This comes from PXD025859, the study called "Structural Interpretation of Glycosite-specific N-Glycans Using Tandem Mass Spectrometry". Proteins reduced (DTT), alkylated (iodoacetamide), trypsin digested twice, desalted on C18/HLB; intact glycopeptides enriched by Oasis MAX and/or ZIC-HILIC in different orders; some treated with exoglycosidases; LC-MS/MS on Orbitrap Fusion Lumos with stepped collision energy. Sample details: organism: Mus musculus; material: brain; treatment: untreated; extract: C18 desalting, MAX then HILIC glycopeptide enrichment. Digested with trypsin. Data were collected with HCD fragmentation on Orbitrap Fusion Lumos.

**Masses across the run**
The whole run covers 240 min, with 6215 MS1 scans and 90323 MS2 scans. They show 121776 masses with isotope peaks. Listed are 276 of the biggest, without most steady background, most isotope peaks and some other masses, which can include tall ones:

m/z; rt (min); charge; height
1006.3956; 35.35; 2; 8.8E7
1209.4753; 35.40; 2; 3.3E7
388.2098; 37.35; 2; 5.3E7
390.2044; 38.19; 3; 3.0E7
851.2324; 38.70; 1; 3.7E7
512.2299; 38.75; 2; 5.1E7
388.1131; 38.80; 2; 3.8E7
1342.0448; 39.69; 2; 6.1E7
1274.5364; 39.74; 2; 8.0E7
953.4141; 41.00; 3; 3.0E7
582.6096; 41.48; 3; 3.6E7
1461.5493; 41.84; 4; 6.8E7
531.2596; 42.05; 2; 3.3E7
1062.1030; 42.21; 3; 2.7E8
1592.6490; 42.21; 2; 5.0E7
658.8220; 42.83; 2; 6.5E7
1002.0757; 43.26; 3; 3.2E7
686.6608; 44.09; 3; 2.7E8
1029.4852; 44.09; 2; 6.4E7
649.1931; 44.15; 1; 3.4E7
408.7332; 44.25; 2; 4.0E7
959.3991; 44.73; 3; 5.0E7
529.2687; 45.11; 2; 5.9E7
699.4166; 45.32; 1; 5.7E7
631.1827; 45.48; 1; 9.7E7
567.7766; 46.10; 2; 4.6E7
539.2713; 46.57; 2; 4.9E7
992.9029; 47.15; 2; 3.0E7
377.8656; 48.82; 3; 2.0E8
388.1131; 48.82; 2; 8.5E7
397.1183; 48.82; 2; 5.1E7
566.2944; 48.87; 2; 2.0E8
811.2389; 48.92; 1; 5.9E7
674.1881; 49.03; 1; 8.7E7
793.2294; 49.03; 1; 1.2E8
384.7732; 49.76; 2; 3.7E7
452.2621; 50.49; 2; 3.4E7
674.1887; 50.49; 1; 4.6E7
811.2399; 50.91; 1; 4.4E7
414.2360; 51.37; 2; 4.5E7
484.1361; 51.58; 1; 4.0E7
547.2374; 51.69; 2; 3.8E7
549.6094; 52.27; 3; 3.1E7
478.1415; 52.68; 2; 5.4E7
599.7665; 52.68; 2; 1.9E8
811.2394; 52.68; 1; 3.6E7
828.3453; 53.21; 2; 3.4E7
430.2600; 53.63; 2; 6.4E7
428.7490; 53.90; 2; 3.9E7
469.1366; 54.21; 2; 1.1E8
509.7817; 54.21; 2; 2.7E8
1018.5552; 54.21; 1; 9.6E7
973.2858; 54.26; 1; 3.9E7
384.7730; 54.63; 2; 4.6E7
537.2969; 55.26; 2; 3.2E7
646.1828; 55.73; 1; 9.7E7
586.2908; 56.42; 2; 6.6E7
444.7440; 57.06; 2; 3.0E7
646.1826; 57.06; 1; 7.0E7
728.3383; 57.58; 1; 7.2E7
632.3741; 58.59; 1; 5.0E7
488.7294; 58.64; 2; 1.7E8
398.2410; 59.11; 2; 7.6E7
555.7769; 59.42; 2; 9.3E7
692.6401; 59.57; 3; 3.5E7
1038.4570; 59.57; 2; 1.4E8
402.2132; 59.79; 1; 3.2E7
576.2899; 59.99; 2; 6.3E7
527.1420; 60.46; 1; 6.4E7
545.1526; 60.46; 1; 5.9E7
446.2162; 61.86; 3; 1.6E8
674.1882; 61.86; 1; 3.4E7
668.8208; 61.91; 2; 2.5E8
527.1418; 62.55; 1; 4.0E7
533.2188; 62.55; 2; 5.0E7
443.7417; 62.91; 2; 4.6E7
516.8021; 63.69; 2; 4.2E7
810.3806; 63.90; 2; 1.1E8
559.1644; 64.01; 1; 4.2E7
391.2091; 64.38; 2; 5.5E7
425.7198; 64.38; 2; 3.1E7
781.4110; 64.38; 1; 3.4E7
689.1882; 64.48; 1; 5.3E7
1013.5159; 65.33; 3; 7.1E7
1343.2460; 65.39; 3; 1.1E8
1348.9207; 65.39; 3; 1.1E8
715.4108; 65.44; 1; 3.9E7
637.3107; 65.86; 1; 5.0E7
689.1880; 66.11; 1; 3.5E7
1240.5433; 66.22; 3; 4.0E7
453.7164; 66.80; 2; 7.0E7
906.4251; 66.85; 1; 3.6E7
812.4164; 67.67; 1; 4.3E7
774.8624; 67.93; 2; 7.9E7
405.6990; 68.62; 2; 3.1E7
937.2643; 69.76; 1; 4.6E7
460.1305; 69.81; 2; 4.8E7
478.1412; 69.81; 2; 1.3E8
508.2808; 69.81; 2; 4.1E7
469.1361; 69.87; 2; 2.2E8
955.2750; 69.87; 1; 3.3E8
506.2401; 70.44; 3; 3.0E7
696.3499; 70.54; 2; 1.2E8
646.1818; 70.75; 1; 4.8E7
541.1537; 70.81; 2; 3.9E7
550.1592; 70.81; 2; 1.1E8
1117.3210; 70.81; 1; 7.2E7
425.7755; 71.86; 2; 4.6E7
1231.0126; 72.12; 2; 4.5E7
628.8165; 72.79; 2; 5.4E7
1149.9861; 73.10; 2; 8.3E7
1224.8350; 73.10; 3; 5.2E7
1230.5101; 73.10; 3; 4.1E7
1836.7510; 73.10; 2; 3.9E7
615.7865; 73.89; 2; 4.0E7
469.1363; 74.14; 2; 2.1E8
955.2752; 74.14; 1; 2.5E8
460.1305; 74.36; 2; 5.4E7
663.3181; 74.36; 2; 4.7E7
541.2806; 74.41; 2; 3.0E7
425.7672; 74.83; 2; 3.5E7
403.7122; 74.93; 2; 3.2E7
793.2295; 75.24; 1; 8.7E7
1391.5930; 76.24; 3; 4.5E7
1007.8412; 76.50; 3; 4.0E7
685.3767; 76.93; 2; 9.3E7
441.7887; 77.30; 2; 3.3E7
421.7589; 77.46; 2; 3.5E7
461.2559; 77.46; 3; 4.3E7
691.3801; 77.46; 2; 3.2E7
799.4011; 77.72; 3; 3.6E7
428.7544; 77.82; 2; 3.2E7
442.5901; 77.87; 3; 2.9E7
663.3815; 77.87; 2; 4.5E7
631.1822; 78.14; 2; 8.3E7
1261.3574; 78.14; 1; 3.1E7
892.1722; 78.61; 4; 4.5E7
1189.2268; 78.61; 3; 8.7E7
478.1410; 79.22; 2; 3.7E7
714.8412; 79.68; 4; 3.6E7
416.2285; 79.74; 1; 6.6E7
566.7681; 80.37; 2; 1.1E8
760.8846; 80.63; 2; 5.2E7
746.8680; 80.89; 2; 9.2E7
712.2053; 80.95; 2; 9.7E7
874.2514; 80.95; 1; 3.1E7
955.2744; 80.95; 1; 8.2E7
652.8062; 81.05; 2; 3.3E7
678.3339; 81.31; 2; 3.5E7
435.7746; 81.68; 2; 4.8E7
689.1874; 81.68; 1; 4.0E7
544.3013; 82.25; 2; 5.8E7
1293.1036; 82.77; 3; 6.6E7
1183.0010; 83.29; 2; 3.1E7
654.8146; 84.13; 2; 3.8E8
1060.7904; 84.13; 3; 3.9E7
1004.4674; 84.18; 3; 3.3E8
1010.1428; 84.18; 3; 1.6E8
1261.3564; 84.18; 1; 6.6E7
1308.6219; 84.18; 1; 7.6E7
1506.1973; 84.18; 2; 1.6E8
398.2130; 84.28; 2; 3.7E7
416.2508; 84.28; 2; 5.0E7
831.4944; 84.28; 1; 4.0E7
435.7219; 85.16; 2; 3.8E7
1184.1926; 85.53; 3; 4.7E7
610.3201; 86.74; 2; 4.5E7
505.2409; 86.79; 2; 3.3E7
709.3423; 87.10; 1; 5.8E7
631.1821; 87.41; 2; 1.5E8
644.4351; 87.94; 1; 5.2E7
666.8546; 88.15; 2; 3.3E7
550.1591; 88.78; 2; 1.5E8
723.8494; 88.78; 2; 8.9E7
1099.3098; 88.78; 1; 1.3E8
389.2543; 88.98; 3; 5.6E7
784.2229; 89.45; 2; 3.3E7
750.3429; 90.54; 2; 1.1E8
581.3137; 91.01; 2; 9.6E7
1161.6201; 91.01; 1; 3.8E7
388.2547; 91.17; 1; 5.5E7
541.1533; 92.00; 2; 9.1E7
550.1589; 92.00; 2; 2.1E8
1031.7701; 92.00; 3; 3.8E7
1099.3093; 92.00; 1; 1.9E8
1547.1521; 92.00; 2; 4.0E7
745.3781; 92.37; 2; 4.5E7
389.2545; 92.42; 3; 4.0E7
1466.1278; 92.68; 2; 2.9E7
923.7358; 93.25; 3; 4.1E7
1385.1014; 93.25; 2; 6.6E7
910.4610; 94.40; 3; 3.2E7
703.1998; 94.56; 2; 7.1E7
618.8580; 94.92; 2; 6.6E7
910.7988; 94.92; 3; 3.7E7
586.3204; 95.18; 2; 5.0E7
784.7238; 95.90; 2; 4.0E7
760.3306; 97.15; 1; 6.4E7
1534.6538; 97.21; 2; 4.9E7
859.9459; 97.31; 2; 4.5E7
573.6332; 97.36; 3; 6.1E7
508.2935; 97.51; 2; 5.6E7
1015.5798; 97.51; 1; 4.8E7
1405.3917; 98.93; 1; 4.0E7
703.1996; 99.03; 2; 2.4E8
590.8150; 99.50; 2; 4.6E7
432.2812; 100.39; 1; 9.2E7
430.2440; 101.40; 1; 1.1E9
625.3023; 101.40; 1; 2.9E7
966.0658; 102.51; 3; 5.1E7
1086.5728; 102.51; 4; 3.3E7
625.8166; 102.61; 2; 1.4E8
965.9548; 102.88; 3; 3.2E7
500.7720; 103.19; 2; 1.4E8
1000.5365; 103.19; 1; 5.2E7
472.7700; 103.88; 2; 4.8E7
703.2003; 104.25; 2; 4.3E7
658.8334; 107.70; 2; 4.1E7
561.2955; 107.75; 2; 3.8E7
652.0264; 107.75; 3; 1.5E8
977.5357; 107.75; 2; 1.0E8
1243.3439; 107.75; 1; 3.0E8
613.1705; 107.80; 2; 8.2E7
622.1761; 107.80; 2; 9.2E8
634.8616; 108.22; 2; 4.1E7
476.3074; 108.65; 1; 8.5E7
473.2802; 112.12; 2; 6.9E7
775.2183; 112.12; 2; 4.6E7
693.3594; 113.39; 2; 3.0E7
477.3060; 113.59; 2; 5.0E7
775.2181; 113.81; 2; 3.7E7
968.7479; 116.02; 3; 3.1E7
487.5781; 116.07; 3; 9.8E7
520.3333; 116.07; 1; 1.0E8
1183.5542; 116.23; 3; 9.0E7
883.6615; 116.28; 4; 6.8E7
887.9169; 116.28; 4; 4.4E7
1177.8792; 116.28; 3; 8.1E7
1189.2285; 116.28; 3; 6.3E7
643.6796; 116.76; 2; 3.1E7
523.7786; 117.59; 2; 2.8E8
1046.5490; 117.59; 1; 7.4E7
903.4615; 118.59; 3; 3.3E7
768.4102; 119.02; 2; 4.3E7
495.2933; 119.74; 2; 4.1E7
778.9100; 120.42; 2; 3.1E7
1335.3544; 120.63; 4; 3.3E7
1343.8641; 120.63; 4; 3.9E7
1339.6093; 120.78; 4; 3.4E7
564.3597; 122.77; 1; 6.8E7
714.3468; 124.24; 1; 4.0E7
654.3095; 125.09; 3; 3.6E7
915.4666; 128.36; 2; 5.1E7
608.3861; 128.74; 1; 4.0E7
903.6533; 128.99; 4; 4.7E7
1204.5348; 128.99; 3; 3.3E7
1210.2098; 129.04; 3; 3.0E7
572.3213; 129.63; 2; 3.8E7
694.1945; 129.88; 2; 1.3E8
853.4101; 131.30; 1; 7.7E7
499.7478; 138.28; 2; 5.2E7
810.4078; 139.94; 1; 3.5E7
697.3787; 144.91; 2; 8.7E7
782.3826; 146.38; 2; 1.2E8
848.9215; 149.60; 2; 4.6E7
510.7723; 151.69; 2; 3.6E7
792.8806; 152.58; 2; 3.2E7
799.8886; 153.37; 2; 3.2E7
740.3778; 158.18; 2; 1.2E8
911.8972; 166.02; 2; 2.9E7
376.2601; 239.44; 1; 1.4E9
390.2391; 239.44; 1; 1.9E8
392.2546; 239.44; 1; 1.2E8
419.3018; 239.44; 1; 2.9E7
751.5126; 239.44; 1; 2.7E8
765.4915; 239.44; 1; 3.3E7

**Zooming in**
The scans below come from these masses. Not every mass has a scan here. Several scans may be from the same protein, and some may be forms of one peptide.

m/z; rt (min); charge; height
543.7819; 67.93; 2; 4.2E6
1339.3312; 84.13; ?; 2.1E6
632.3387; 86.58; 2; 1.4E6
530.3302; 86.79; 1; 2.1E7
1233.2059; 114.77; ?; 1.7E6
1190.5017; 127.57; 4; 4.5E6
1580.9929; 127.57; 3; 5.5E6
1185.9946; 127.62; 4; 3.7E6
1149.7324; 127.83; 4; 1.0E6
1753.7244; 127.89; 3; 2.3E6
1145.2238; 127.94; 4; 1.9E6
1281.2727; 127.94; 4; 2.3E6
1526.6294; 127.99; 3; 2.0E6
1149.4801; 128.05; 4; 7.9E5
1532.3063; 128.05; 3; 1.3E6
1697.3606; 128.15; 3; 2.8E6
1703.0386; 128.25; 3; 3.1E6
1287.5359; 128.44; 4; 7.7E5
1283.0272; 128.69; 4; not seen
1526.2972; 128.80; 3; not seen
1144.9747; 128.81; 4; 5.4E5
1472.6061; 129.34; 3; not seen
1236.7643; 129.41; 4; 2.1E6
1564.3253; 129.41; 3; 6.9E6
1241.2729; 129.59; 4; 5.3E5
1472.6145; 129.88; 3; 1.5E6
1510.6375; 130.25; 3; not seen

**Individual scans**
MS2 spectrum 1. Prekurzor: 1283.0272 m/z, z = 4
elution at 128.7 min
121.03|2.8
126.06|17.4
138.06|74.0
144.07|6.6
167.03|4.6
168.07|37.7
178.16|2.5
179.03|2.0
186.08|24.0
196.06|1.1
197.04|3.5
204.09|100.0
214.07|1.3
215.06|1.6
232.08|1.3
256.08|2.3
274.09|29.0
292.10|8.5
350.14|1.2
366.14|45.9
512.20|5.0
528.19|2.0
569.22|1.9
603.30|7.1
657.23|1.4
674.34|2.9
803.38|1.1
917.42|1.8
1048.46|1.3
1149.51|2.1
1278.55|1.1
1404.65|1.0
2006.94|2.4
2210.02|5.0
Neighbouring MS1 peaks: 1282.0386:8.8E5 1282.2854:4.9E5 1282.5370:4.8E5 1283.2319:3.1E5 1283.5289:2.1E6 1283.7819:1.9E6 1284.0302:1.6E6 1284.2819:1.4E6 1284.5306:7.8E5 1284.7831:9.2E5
Suggested sequence: AVISMLN[Glycan:HexNAc7Hex6Fuc1NeuAc2]ETMNEAPEETK
Match probability: 90%
From: Excitatory amino acid transporter 2 (Slc1a2, P43006)
Peak assignments: 204.09 = oxonium HexNAc; 138.06 = oxonium HexNAc fragment; 366.14 = oxonium HexHexNAc; 168.07 = oxonium HexNAc-2H2O; 274.09 = oxonium NeuAc-H2O; 186.08 = oxonium HexNAc-H2O; 292.10 = oxonium NeuAc; 603.30 = y5; 144.07 = oxonium HexNAc fragment; 2210.02 = Y1; 512.20 = oxonium HexHexNAcFuc; 674.34 = y6; 2006.94 = Y0; 1149.51 = y10; 528.19 = oxonium Hex2HexNAc; 917.42 = y8; 657.23 = oxonium HexHexNAcNeuAc; 1048.46 = y9; 803.38 = y7; 1278.55 = y11; 1404.65 = b13

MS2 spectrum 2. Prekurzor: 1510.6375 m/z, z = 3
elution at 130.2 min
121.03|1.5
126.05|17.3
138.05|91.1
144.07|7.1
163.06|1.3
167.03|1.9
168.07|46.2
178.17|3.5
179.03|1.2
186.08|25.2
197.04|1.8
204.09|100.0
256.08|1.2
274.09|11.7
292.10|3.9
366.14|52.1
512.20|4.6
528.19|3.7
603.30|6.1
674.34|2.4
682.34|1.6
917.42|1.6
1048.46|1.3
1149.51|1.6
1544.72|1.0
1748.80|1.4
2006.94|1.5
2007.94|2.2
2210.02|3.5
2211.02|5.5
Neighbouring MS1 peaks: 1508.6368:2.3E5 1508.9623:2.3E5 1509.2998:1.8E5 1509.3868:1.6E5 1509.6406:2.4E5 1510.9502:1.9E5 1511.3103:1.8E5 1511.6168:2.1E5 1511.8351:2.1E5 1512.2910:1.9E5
Suggested sequence: AVISMLNETMNEAPEETK carrying about 2523 Da of N-glycan of unsettled composition
Match probability: 90%
From: Excitatory amino acid transporter 2 (Slc1a2, P43006)
Peak assignments: 204.09 = oxonium HexNAc; 138.05 = oxonium HexNAc fragment; 366.14 = oxonium HexHexNAc; 168.07 = oxonium HexNAc-2H2O; 186.08 = oxonium HexNAc-H2O; 274.09 = oxonium NeuAc-H2O; 144.07 = oxonium HexNAc fragment; 603.30 = y5; 2211.02 = Y1 13C; 292.10 = oxonium NeuAc; 528.19 = oxonium Hex2HexNAc; 2210.02 = Y1; 674.34 = y6; 2007.94 = Y0 13C; 917.42 = y8; 1149.51 = y10; 2006.94 = Y0; 1048.46 = y9

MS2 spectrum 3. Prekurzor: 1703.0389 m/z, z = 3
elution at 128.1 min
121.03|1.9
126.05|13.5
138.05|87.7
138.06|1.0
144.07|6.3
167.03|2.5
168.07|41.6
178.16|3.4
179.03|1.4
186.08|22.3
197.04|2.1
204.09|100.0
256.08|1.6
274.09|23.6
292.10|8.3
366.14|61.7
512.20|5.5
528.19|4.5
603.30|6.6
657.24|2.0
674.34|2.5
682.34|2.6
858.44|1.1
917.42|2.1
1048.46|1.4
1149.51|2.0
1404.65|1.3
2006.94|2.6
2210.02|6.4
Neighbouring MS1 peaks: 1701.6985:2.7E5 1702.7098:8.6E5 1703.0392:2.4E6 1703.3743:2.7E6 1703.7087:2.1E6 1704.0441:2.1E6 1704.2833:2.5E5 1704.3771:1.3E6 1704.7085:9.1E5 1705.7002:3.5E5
Suggested sequence: AVISMLNETMNEAPEETK carrying about 3098 Da of N-glycan of unsettled composition, taking the precursor as the M+2 isotope peak
Match probability: 90%
From: Excitatory amino acid transporter 2 (Slc1a2, P43006)
Peak assignments: 204.09 = oxonium HexNAc; 138.05 = oxonium HexNAc fragment; 366.14 = oxonium HexHexNAc; 168.07 = oxonium HexNAc-2H2O; 274.09 = oxonium NeuAc-H2O; 186.08 = oxonium HexNAc-H2O; 292.10 = oxonium NeuAc; 603.30 = y5; 2210.02 = Y1; 144.07 = oxonium HexNAc fragment; 512.20 = oxonium HexHexNAcFuc; 528.19 = oxonium Hex2HexNAc; 2006.94 = Y0; 674.34 = y6; 917.42 = y8; 657.24 = oxonium HexHexNAcNeuAc; 1149.51 = y10; 1048.46 = y9; 1404.65 = b13; 858.44 = b8

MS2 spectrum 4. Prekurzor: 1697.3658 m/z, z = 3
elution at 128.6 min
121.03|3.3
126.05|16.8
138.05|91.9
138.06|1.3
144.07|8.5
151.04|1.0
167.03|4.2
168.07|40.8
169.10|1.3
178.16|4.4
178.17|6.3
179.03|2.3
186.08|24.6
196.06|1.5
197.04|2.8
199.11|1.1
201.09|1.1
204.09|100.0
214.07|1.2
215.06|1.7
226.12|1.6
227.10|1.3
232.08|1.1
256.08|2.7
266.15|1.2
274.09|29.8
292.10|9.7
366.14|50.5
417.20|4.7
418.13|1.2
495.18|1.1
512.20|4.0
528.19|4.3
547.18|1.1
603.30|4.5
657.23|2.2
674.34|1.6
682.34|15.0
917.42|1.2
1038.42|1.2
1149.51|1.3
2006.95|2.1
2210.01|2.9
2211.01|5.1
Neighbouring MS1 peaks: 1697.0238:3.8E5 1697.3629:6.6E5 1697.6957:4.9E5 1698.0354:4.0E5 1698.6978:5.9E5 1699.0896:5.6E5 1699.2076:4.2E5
Suggested sequence: AVISMLNETMNEAPEETK carrying about 3082 Da of N-glycan of unsettled composition, taking the precursor as the M+1 isotope peak
Match probability: 90%
From: Excitatory amino acid transporter 2 (Slc1a2, P43006)
Peak assignments: 204.09 = oxonium HexNAc; 138.05 = oxonium HexNAc fragment; 366.14 = oxonium HexHexNAc; 168.07 = oxonium HexNAc-2H2O; 274.09 = oxonium NeuAc-H2O; 186.08 = oxonium HexNAc-H2O; 292.10 = oxonium NeuAc; 144.07 = oxonium HexNAc fragment; 2211.01 = Y1 13C; 603.30 = y5; 528.19 = oxonium Hex2HexNAc; 512.20 = oxonium HexHexNAcFuc; 2210.01 = Y1; 657.23 = oxonium HexHexNAcNeuAc; 2006.95 = Y0; 674.34 = y6; 227.10 = int(PE); 169.10 = int(AP); 1149.51 = y10; 917.42 = y8; 199.11 = int(PE-CO); 201.09 = int(EA)

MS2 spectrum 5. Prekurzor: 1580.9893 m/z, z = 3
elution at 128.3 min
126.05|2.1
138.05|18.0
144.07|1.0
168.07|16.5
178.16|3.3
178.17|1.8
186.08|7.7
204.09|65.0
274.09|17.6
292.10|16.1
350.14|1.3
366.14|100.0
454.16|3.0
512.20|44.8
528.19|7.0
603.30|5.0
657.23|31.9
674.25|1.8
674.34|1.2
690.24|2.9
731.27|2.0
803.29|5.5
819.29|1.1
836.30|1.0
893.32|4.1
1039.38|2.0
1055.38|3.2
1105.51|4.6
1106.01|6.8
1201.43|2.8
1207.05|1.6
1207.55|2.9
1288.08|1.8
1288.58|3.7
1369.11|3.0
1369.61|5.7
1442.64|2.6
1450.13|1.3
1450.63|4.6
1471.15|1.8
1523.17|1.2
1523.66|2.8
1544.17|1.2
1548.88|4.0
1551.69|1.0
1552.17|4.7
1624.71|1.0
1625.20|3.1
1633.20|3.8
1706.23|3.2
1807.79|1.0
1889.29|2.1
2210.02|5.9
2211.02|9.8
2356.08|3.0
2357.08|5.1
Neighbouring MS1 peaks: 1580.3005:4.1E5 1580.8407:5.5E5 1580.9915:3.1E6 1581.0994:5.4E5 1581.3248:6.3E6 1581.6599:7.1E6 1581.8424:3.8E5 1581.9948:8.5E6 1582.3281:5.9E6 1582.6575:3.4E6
Suggested sequence: none found

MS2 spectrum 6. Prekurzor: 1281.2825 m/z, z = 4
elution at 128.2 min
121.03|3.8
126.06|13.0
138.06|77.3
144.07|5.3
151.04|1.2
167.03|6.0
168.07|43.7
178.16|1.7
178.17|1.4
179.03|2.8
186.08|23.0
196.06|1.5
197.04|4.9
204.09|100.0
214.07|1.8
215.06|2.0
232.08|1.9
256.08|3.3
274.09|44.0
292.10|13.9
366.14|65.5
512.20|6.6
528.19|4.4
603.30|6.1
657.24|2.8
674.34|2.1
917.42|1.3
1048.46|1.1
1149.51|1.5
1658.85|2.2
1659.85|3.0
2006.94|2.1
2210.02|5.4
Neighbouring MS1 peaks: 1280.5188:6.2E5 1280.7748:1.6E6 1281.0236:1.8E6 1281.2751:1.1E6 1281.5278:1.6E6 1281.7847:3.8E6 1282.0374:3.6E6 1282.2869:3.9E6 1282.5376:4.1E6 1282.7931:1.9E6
Suggested sequence: AVISMLNETMNEAPEETK carrying about 3115 Da of N-glycan of unsettled composition
Match probability: 90%
From: Excitatory amino acid transporter 2 (Slc1a2, P43006)
Peak assignments: 204.09 = oxonium HexNAc; 138.06 = oxonium HexNAc fragment; 366.14 = oxonium HexHexNAc; 168.07 = oxonium HexNAc-2H2O; 186.08 = oxonium HexNAc-H2O; 512.20 = oxonium HexHexNAcFuc; 603.30 = y5; 2210.02 = Y1; 144.07 = oxonium HexNAc fragment; 528.19 = oxonium Hex2HexNAc; 674.34 = y6; 2006.94 = Y0; 1149.51 = y10; 917.42 = y8; 1048.46 = y9

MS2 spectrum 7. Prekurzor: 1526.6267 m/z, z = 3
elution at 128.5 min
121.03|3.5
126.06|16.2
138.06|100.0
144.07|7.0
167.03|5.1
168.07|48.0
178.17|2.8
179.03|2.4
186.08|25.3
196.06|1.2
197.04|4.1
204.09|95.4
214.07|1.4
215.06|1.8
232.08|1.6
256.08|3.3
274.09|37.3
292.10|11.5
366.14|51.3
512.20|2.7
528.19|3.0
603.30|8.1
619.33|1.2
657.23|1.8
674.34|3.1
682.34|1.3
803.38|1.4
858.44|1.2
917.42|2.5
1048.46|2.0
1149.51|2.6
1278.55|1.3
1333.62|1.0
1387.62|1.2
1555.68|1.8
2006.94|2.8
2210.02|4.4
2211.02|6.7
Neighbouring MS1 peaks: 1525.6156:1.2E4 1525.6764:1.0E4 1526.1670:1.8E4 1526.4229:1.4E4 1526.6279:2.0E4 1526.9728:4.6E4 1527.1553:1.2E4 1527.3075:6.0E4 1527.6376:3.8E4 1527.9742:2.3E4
Suggested sequence: AVISMLNETMNEAPEETK plus an N-glycan near 2571 Da; its composition is open
Match probability: 90%
From: Excitatory amino acid transporter 2 (Slc1a2, P43006)
Peak assignments: 138.06 = oxonium HexNAc fragment; 204.09 = oxonium HexNAc; 366.14 = oxonium HexHexNAc; 168.07 = oxonium HexNAc-2H2O; 274.09 = oxonium NeuAc-H2O; 186.08 = oxonium HexNAc-H2O; 292.10 = oxonium NeuAc; 603.30 = y5; 144.07 = oxonium HexNAc fragment; 2211.02 = Y1 13C; 2210.02 = Y1; 674.34 = y6; 528.19 = oxonium Hex2HexNAc; 2006.94 = Y0; 512.20 = oxonium HexHexNAcFuc; 1149.51 = y10; 917.42 = y8; 1048.46 = y9; 657.23 = oxonium HexHexNAcNeuAc; 803.38 = y7; 1278.55 = y11; 1387.62 = b13-NH3; 858.44 = b8; 1333.62 = b12

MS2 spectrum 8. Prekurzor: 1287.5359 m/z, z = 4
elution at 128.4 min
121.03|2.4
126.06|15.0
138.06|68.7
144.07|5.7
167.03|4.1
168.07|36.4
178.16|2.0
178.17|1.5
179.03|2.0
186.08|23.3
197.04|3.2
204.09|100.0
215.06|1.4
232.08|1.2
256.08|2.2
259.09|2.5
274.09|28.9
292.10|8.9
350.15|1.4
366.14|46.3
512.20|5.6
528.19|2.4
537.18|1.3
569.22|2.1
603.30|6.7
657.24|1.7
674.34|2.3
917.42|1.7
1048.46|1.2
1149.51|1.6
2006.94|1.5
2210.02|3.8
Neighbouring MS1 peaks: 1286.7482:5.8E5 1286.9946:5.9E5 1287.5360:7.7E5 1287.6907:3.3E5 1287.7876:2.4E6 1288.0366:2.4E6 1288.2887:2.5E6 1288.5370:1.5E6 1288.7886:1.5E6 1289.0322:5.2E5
Suggested sequence: AVISMLNETMNEAPEETK with an N-glycan of about 3139 Da, composition not settled, taking the precursor as the M+1 isotope peak
Match probability: 90%
From: Excitatory amino acid transporter 2 (Slc1a2, P43006)
Peak assignments: 204.09 = oxonium HexNAc; 138.06 = oxonium HexNAc fragment; 366.14 = oxonium HexHexNAc; 168.07 = oxonium HexNAc-2H2O; 274.09 = oxonium NeuAc-H2O; 186.08 = oxonium HexNAc-H2O; 292.10 = oxonium NeuAc; 603.30 = y5; 144.07 = oxonium HexNAc fragment; 512.20 = oxonium HexHexNAcFuc; 2210.02 = Y1; 259.09 = int(EE); 528.19 = oxonium Hex2HexNAc; 674.34 = y6; 657.24 = oxonium HexHexNAcNeuAc; 917.42 = y8; 1149.51 = y10; 2006.94 = Y0; 1048.46 = y9

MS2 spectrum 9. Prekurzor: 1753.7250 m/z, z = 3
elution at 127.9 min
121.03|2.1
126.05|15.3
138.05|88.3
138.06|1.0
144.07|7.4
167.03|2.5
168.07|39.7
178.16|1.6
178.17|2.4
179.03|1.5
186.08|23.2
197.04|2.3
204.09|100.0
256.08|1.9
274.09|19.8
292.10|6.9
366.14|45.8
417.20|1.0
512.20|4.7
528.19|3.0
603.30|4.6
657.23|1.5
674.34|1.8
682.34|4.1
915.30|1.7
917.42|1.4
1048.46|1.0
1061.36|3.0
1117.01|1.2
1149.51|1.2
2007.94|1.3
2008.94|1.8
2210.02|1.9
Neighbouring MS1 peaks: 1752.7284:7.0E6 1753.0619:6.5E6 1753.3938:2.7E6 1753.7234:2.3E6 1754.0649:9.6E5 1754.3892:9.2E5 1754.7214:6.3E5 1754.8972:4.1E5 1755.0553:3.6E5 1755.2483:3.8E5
Suggested sequence: none found

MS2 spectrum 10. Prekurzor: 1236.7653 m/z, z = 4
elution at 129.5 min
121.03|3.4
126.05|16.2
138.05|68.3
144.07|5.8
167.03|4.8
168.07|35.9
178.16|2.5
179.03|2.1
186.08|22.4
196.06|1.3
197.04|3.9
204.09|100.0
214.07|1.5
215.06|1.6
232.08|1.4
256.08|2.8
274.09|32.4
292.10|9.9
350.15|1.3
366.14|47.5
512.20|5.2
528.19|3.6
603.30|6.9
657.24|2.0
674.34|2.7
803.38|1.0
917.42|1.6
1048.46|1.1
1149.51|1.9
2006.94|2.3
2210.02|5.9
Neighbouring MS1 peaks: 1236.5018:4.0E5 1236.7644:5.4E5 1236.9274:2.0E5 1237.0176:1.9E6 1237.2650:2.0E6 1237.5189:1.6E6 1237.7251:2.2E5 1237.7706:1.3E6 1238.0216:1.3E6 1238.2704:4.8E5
Suggested sequence: AVISMLNETMNEAPEETK with an N-glycan of about 2936 Da, composition not settled, taking the precursor as the M+1 isotope peak
Match probability: 90%
From: Excitatory amino acid transporter 2 (Slc1a2, P43006)
Peak assignments: 204.09 = oxonium HexNAc; 138.05 = oxonium HexNAc fragment; 366.14 = oxonium HexHexNAc; 168.07 = oxonium HexNAc-2H2O; 274.09 = oxonium NeuAc-H2O; 186.08 = oxonium HexNAc-H2O; 292.10 = oxonium NeuAc; 603.30 = y5; 2210.02 = Y1; 144.07 = oxonium HexNAc fragment; 512.20 = oxonium HexHexNAcFuc; 528.19 = oxonium Hex2HexNAc; 674.34 = y6; 2006.94 = Y0; 657.24 = oxonium HexHexNAcNeuAc; 1149.51 = y10; 917.42 = y8; 1048.46 = y9; 803.38 = y7

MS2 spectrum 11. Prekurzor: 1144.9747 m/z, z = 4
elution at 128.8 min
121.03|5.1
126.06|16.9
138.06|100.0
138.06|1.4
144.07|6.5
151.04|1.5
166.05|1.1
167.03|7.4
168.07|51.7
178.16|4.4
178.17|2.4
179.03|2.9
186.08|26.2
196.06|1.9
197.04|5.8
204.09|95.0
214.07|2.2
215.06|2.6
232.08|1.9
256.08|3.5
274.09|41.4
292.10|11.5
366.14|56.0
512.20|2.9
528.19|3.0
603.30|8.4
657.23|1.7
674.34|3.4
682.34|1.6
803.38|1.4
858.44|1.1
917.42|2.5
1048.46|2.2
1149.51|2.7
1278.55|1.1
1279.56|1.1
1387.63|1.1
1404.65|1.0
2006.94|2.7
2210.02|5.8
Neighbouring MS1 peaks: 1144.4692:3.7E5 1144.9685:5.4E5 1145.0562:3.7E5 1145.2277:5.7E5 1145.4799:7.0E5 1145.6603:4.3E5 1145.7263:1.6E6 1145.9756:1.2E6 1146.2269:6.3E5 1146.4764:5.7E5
Suggested sequence: AVISMLNETMNEAPEETK with an N-glycan of about 2570 Da, composition not settled
Match probability: 90%
From: Excitatory amino acid transporter 2 (Slc1a2, P43006)
Peak assignments: 138.06 = oxonium HexNAc fragment; 204.09 = oxonium HexNAc; 366.14 = oxonium HexHexNAc; 168.07 = oxonium HexNAc-2H2O; 274.09 = oxonium NeuAc-H2O; 186.08 = oxonium HexNAc-H2O; 292.10 = oxonium NeuAc; 603.30 = y5; 144.07 = oxonium HexNAc fragment; 2210.02 = Y1; 674.34 = y6; 528.19 = oxonium Hex2HexNAc; 2006.94 = Y0; 1149.51 = y10; 917.42 = y8; 1048.46 = y9; 657.23 = oxonium HexHexNAcNeuAc; 803.38 = y7; 858.44 = b8; 1279.56 = y11 13C; 1278.55 = y11; 1387.63 = b13-NH3; 1404.65 = b13

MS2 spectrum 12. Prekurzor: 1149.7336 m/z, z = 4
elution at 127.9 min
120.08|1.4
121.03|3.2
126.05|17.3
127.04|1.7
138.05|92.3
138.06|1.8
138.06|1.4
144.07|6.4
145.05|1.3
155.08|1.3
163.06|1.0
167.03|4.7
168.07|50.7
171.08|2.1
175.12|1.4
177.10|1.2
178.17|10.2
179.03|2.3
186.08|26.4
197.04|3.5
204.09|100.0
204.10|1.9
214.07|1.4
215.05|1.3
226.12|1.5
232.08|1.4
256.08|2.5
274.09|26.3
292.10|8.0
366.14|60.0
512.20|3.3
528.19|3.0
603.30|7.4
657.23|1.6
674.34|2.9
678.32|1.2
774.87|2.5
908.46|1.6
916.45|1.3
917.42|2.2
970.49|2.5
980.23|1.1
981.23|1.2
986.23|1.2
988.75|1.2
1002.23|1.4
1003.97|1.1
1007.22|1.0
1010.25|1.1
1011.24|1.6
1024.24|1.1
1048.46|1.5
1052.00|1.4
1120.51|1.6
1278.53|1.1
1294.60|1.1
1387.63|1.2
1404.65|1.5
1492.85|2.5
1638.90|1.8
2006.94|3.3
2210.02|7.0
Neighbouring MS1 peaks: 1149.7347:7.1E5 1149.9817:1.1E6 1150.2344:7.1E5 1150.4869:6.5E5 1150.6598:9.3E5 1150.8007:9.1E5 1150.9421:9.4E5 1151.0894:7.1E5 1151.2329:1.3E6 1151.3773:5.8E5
Suggested sequence: AVISMLNETMNEAPEETK plus an N-glycan near 2588 Da; its composition is open, taking the precursor as the M+1 isotope peak
Match probability: 90%
From: Excitatory amino acid transporter 2 (Slc1a2, P43006)
Peak assignments: 204.09 = oxonium HexNAc; 138.05 = oxonium HexNAc fragment; 366.14 = oxonium HexHexNAc; 168.07 = oxonium HexNAc-2H2O; 186.08 = oxonium HexNAc-H2O; 603.30 = y5; 2210.02 = Y1; 144.07 = oxonium HexNAc fragment; 512.20 = oxonium HexHexNAcFuc; 2006.94 = Y0; 528.19 = oxonium Hex2HexNAc; 674.34 = y6; 917.42 = y8; 1048.46 = y9; 1404.65 = b13; 1387.63 = b13-NH3; 1003.97 = Y0++

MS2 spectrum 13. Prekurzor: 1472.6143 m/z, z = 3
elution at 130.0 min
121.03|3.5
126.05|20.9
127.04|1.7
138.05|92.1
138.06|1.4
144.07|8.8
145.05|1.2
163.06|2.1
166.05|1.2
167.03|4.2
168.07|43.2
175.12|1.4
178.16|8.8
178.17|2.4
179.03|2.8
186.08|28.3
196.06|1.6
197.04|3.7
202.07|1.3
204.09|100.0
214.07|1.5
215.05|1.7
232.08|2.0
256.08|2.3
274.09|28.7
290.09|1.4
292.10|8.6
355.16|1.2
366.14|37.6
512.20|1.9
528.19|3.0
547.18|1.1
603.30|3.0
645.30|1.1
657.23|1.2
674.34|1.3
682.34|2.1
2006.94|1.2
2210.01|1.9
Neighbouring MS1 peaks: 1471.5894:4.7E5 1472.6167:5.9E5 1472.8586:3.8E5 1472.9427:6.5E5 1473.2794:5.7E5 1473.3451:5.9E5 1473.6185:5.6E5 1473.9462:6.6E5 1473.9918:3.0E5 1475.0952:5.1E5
Suggested sequence: unidentified

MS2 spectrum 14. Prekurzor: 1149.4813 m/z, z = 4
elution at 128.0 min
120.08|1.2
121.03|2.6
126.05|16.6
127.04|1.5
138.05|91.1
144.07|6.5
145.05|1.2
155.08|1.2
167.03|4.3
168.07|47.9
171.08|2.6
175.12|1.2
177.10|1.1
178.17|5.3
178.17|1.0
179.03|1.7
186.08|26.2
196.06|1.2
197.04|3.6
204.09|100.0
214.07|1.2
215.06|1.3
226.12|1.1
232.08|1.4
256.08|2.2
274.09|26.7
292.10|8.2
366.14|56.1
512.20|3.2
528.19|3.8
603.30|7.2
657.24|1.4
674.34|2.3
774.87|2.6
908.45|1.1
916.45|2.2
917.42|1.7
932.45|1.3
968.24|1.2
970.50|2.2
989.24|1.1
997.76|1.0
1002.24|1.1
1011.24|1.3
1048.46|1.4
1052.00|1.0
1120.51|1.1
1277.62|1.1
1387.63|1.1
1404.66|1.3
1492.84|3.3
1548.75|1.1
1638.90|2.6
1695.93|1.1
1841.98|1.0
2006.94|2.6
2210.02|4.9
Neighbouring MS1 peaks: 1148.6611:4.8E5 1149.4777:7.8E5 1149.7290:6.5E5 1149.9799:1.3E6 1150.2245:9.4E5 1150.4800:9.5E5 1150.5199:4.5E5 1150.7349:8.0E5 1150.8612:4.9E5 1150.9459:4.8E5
Suggested sequence: AVISMLNETMNEAPEETK carrying about 2588 Da of N-glycan of unsettled composition
Match probability: 90%
From: Excitatory amino acid transporter 2 (Slc1a2, P43006)
Peak assignments: 204.09 = oxonium HexNAc; 138.05 = oxonium HexNAc fragment; 366.14 = oxonium HexHexNAc; 168.07 = oxonium HexNAc-2H2O; 186.08 = oxonium HexNAc-H2O; 603.30 = y5; 144.07 = oxonium HexNAc fragment; 2210.02 = Y1; 528.19 = oxonium Hex2HexNAc; 512.20 = oxonium HexHexNAcFuc; 2006.94 = Y0; 674.34 = y6; 917.42 = y8; 1048.46 = y9; 1404.66 = b13; 1387.63 = b13-NH3

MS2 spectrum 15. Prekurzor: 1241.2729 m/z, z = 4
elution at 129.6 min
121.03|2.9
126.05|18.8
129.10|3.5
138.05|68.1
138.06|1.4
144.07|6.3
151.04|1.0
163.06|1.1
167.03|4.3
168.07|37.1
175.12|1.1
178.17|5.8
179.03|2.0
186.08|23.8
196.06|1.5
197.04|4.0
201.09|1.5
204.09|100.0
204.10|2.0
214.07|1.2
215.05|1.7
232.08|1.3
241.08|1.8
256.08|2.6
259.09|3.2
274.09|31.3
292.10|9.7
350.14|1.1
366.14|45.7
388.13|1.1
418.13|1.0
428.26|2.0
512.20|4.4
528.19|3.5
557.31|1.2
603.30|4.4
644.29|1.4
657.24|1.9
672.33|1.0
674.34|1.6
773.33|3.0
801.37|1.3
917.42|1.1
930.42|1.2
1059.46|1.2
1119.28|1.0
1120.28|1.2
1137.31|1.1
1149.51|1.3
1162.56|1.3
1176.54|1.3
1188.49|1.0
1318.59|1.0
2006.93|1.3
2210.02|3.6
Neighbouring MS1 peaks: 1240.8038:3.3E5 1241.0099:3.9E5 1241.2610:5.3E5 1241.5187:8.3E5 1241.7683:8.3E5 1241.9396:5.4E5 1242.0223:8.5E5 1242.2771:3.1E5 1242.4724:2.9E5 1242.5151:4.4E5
Suggested sequence: AVISMLNETMNEAPEETK plus an N-glycan near 2953 Da; its composition is open, taking the precursor as the M+2 isotope peak
Match probability: 90%
From: Excitatory amino acid transporter 2 (Slc1a2, P43006)
Peak assignments: 204.09 = oxonium HexNAc; 138.05 = oxonium HexNAc fragment; 366.14 = oxonium HexHexNAc; 168.07 = oxonium HexNAc-2H2O; 186.08 = oxonium HexNAc-H2O; 144.07 = oxonium HexNAc fragment; 512.20 = oxonium HexHexNAcFuc; 603.30 = y5; 2210.02 = Y1; 528.19 = oxonium Hex2HexNAc; 129.10 = y1-H2O; 259.09 = int(EE); 241.08 = int(EE-H2O); 674.34 = y6; 201.09 = int(EA); 2006.93 = Y0; 1149.51 = y10; 917.42 = y8

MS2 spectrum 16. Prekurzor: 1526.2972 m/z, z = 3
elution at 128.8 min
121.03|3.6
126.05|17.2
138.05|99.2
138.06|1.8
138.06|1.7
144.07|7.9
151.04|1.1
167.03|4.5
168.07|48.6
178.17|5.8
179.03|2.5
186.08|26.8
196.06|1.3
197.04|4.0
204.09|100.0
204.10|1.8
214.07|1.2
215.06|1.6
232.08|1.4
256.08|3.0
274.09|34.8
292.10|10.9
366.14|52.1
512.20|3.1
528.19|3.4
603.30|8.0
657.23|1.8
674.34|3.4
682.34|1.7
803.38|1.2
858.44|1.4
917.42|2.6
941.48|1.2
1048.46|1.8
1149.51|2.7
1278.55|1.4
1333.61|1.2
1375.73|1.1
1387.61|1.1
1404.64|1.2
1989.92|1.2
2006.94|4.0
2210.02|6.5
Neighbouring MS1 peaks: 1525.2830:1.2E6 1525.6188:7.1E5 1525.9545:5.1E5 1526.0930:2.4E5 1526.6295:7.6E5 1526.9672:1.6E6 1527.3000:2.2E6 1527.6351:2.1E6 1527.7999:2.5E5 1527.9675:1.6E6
Suggested sequence: AVISMLNETMNEAPEETK, glycosylated (about 2570 Da of glycan, composition uncertain)
Match probability: 90%
From: Excitatory amino acid transporter 2 (Slc1a2, P43006)
Peak assignments: 204.09 = oxonium HexNAc; 138.05 = oxonium HexNAc fragment; 366.14 = oxonium HexHexNAc; 168.07 = oxonium HexNAc-2H2O; 274.09 = oxonium NeuAc-H2O; 186.08 = oxonium HexNAc-H2O; 292.10 = oxonium NeuAc; 603.30 = y5; 144.07 = oxonium HexNAc fragment; 2210.02 = Y1; 2006.94 = Y0; 528.19 = oxonium Hex2HexNAc; 674.34 = y6; 1149.51 = y10; 917.42 = y8; 657.23 = oxonium HexHexNAcNeuAc; 1048.46 = y9; 1278.55 = y11; 858.44 = b8; 803.38 = y7; 941.48 = b9-H2O; 1404.64 = b13; 1333.61 = b12; 1387.61 = b13-NH3

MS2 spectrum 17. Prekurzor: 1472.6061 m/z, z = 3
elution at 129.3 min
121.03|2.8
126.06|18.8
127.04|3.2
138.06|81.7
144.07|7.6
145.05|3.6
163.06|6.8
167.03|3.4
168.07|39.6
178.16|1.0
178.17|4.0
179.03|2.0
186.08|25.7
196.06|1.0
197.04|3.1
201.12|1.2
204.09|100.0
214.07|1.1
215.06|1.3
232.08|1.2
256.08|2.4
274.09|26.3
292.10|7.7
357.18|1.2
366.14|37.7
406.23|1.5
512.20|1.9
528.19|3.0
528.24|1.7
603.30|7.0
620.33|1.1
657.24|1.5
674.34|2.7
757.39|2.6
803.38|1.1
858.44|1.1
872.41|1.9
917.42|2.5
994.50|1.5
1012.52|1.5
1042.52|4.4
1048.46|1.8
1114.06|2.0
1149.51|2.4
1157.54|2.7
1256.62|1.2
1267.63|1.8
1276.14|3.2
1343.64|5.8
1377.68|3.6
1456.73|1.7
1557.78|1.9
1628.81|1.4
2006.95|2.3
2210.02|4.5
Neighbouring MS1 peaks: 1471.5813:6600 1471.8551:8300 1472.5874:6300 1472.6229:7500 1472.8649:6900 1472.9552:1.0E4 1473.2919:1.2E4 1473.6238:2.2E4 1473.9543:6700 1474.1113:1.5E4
Suggested sequence: AVISMLNETMNEAPEETK plus an N-glycan near 2409 Da; its composition is open
Match probability: 90%
From: Excitatory amino acid transporter 2 (Slc1a2, P43006)
Peak assignments: 204.09 = oxonium HexNAc; 138.06 = oxonium HexNAc fragment; 168.07 = oxonium HexNAc-2H2O; 366.14 = oxonium HexHexNAc; 274.09 = oxonium NeuAc-H2O; 186.08 = oxonium HexNAc-H2O; 292.10 = oxonium NeuAc; 144.07 = oxonium HexNAc fragment; 603.30 = y5; 2210.02 = Y1; 528.19 = oxonium Hex2HexNAc; 674.34 = y6; 917.42 = y8; 1149.51 = y10; 2006.95 = Y0; 512.20 = oxonium HexHexNAcFuc; 1048.46 = y9; 657.24 = oxonium HexHexNAcNeuAc; 201.12 = int(IS); 357.18 = int(LNE); 803.38 = y7; 858.44 = b8

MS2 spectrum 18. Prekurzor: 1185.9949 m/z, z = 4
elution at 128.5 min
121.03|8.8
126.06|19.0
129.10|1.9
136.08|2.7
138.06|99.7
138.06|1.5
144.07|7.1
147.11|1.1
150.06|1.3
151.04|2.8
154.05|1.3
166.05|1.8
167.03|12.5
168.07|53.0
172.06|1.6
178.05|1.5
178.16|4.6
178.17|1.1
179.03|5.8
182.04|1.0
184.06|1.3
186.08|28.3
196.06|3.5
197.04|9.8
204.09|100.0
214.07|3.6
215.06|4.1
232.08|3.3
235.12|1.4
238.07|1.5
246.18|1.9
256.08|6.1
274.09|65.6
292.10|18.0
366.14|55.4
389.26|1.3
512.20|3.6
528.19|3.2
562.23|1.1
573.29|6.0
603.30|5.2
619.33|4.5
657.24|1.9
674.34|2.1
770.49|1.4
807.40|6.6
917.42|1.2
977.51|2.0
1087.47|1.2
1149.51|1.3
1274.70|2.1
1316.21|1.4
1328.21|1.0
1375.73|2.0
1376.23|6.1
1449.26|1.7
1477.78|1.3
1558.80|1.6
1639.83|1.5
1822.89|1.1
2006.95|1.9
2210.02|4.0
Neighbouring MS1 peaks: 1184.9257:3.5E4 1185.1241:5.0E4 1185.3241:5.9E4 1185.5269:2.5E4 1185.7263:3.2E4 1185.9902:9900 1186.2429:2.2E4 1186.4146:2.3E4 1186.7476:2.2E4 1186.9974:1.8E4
Suggested sequence: AVISMLNETMNEAPEETK plus an N-glycan near 2733 Da; its composition is open, taking the precursor as the M+1 isotope peak
Match probability: 90%
From: Excitatory amino acid transporter 2 (Slc1a2, P43006)
Peak assignments: 204.09 = oxonium HexNAc; 138.06 = oxonium HexNAc fragment; 274.09 = oxonium NeuAc-H2O; 366.14 = oxonium HexHexNAc; 168.07 = oxonium HexNAc-2H2O; 186.08 = oxonium HexNAc-H2O; 292.10 = oxonium NeuAc; 144.07 = oxonium HexNAc fragment; 603.30 = y5; 2210.02 = Y1; 512.20 = oxonium HexHexNAcFuc; 528.19 = oxonium Hex2HexNAc; 674.34 = y6; 2006.95 = Y0; 657.24 = oxonium HexHexNAcNeuAc; 129.10 = y1-H2O; 1149.51 = y10; 917.42 = y8; 147.11 = y1

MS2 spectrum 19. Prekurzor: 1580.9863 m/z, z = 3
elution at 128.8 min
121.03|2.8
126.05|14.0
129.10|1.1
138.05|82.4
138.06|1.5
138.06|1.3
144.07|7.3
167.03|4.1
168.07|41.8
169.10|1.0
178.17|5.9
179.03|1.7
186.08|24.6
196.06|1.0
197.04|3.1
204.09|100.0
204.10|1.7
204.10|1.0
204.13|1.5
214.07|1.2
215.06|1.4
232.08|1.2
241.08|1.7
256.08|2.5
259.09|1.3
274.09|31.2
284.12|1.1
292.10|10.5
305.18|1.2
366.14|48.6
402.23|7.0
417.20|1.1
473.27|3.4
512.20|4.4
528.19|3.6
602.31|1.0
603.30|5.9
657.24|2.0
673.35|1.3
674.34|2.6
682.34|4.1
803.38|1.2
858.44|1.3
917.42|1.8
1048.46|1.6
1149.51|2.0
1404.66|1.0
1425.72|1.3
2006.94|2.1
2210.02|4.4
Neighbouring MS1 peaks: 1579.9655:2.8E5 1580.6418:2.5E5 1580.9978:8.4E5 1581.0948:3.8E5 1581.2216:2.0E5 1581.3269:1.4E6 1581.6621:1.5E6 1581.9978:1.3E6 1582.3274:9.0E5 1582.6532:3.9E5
Suggested sequence: AVISMLNETMNEAPEETK, glycosylated (about 2733 Da of glycan, composition uncertain), taking the precursor as the M+1 isotope peak
Match probability: 90%
From: Excitatory amino acid transporter 2 (Slc1a2, P43006)
Peak assignments: 204.09 = oxonium HexNAc; 138.05 = oxonium HexNAc fragment; 366.14 = oxonium HexHexNAc; 168.07 = oxonium HexNAc-2H2O; 274.09 = oxonium NeuAc-H2O; 186.08 = oxonium HexNAc-H2O; 292.10 = oxonium NeuAc; 144.07 = oxonium HexNAc fragment; 603.30 = y5; 512.20 = oxonium HexHexNAcFuc; 2210.02 = Y1; 528.19 = oxonium Hex2HexNAc; 674.34 = y6; 2006.94 = Y0; 1149.51 = y10; 657.24 = oxonium HexHexNAcNeuAc; 917.42 = y8; 241.08 = int(EE-H2O); 1048.46 = y9; 259.09 = int(EE); 858.44 = b8; 803.38 = y7; 129.10 = y1-H2O; 169.10 = int(AP); 1404.66 = b13

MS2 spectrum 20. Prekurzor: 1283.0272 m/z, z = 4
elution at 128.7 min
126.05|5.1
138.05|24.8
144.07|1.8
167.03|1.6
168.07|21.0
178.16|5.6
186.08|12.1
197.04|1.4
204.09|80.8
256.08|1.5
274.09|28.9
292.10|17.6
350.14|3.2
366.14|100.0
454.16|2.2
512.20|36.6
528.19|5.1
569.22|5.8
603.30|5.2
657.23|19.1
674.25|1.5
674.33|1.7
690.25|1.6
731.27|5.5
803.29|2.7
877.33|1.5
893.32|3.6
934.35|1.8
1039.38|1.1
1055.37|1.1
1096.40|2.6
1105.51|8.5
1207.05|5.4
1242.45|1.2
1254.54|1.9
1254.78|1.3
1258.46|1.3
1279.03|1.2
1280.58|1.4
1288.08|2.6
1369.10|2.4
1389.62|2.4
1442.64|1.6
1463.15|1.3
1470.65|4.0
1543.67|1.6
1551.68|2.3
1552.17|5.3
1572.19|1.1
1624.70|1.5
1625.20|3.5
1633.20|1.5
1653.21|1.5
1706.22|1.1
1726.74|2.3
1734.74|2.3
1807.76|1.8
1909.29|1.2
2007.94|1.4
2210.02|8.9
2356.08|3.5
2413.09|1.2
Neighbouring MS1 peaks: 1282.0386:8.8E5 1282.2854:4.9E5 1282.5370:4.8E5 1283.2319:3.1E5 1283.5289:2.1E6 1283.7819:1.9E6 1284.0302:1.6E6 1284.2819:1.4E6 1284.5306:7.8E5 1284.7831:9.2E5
Suggested sequence: no confident match

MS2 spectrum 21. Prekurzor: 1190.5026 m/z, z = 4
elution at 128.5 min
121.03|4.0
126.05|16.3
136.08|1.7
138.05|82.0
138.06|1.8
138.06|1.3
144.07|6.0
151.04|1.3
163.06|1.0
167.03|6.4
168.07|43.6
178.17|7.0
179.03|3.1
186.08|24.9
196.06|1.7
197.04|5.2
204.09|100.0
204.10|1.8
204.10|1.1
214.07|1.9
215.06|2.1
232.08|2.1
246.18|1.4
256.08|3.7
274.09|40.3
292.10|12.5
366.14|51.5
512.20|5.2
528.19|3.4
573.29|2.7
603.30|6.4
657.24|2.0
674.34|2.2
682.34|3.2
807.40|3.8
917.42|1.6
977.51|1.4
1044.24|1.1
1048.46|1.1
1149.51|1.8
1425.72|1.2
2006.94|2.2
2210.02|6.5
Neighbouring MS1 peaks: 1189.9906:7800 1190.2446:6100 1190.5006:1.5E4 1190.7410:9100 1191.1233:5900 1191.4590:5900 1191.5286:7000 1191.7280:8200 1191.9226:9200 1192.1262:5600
Suggested sequence: AVISMLNETMNEAPEETK with an N-glycan of about 2750 Da, composition not settled, taking the precursor as the M+2 isotope peak
Match probability: 90%
From: Excitatory amino acid transporter 2 (Slc1a2, P43006)
Peak assignments: 204.09 = oxonium HexNAc; 138.05 = oxonium HexNAc fragment; 366.14 = oxonium HexHexNAc; 168.07 = oxonium HexNAc-2H2O; 186.08 = oxonium HexNAc-H2O; 2210.02 = Y1; 603.30 = y5; 144.07 = oxonium HexNAc fragment; 512.20 = oxonium HexHexNAcFuc; 528.19 = oxonium Hex2HexNAc; 674.34 = y6; 2006.94 = Y0; 1149.51 = y10; 917.42 = y8; 1048.46 = y9

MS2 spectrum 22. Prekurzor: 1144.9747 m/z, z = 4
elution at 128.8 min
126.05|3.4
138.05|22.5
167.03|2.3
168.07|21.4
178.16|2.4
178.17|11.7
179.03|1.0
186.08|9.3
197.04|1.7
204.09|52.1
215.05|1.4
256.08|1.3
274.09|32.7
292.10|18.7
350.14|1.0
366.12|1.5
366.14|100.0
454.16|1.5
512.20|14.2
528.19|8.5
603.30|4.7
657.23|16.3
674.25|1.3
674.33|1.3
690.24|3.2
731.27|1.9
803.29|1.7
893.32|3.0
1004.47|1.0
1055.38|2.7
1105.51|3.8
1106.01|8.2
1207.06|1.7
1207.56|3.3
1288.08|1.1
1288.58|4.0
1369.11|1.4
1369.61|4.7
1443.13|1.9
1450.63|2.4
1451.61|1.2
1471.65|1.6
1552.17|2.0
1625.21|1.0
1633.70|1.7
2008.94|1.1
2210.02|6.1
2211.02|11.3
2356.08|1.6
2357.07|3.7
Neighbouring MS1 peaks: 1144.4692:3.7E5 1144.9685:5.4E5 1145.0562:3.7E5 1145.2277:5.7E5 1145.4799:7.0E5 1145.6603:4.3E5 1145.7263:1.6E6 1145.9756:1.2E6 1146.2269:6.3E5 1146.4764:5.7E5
Suggested sequence: unidentified

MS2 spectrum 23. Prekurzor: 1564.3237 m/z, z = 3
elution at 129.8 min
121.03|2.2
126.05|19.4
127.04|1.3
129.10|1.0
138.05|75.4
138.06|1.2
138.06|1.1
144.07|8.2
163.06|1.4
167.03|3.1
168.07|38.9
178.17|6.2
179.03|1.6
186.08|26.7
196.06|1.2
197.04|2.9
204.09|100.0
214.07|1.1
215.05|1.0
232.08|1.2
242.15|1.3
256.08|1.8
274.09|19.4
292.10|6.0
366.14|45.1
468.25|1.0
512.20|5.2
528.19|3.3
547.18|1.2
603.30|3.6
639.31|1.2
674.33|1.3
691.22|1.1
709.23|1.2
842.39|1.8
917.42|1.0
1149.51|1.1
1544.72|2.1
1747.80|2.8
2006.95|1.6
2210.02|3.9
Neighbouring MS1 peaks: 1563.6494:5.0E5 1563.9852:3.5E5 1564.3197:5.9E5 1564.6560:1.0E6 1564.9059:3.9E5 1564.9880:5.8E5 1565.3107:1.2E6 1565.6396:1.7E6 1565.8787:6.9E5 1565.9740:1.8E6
Suggested sequence: AVISMLNETMNEAPEETK plus an N-glycan near 2684 Da; its composition is open
Match probability: 90%
From: Excitatory amino acid transporter 2 (Slc1a2, P43006)
Peak assignments: 204.09 = oxonium HexNAc; 138.05 = oxonium HexNAc fragment; 366.14 = oxonium HexHexNAc; 168.07 = oxonium HexNAc-2H2O; 186.08 = oxonium HexNAc-H2O; 274.09 = oxonium NeuAc-H2O; 144.07 = oxonium HexNAc fragment; 292.10 = oxonium NeuAc; 512.20 = oxonium HexHexNAcFuc; 2210.02 = Y1; 603.30 = y5; 528.19 = oxonium Hex2HexNAc; 2006.95 = Y0; 674.33 = y6; 1149.51 = y10; 917.42 = y8; 129.10 = y1-H2O

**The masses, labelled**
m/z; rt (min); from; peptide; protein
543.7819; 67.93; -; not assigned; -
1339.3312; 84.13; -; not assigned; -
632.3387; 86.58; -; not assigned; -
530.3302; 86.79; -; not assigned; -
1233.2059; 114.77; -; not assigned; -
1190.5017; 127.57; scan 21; AVISMLNETMNEAPEETK carrying about 2750 Da of N-glycan of unsettled composition, taking the precursor as the M+2 isotope peak; Slc1a2
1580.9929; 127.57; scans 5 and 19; AVISMLNETMNEAPEETK, glycosylated (about 2733 Da of glycan, composition uncertain), taking the precursor as the M+1 isotope peak; Slc1a2
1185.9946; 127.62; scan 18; AVISMLNETMNEAPEETK carrying about 2733 Da of N-glycan of unsettled composition, taking the precursor as the M+1 isotope peak; Slc1a2
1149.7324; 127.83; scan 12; AVISMLNETMNEAPEETK carrying about 2588 Da of N-glycan of unsettled composition, taking the precursor as the M+1 isotope peak; Slc1a2
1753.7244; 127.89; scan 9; not assigned; -
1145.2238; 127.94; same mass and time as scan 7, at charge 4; AVISMLNETMNEAPEETK with an N-glycan of about 2571 Da, composition not settled; Slc1a2
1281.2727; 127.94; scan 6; AVISMLNETMNEAPEETK, glycosylated (about 3115 Da of glycan, composition uncertain); Slc1a2
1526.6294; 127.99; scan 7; AVISMLNETMNEAPEETK plus an N-glycan near 2571 Da; its composition is open; Slc1a2
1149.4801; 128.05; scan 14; AVISMLNETMNEAPEETK carrying about 2588 Da of N-glycan of unsettled composition; Slc1a2
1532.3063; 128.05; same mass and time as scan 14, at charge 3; AVISMLNETMNEAPEETK carrying about 2588 Da of N-glycan of unsettled composition; Slc1a2
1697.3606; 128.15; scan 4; AVISMLNETMNEAPEETK plus an N-glycan near 3082 Da; its composition is open, taking the precursor as the M+1 isotope peak; Slc1a2
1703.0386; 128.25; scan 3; AVISMLNETMNEAPEETK plus an N-glycan near 3098 Da; its composition is open, taking the precursor as the M+2 isotope peak; Slc1a2
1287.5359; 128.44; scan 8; AVISMLNETMNEAPEETK, glycosylated (about 3139 Da of glycan, composition uncertain), taking the precursor as the M+1 isotope peak; Slc1a2
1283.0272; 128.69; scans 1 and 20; AVISMLN[Glycan:HexNAc7Hex6Fuc1NeuAc2]ETMNEAPEETK; Slc1a2
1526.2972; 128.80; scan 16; AVISMLNETMNEAPEETK carrying about 2570 Da of N-glycan of unsettled composition; Slc1a2
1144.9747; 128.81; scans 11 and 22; AVISMLNETMNEAPEETK, glycosylated (about 2570 Da of glycan, composition uncertain); Slc1a2
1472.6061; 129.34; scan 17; AVISMLNETMNEAPEETK plus an N-glycan near 2409 Da; its composition is open; Slc1a2
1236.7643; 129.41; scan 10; AVISMLNETMNEAPEETK, glycosylated (about 2936 Da of glycan, composition uncertain), taking the precursor as the M+1 isotope peak; Slc1a2
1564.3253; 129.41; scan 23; AVISMLNETMNEAPEETK with an N-glycan of about 2684 Da, composition not settled; Slc1a2
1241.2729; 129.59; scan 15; AVISMLNETMNEAPEETK carrying about 2953 Da of N-glycan of unsettled composition, taking the precursor as the M+2 isotope peak; Slc1a2
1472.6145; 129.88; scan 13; not assigned; -
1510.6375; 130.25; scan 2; AVISMLNETMNEAPEETK with an N-glycan of about 2523 Da, composition not settled; Slc1a2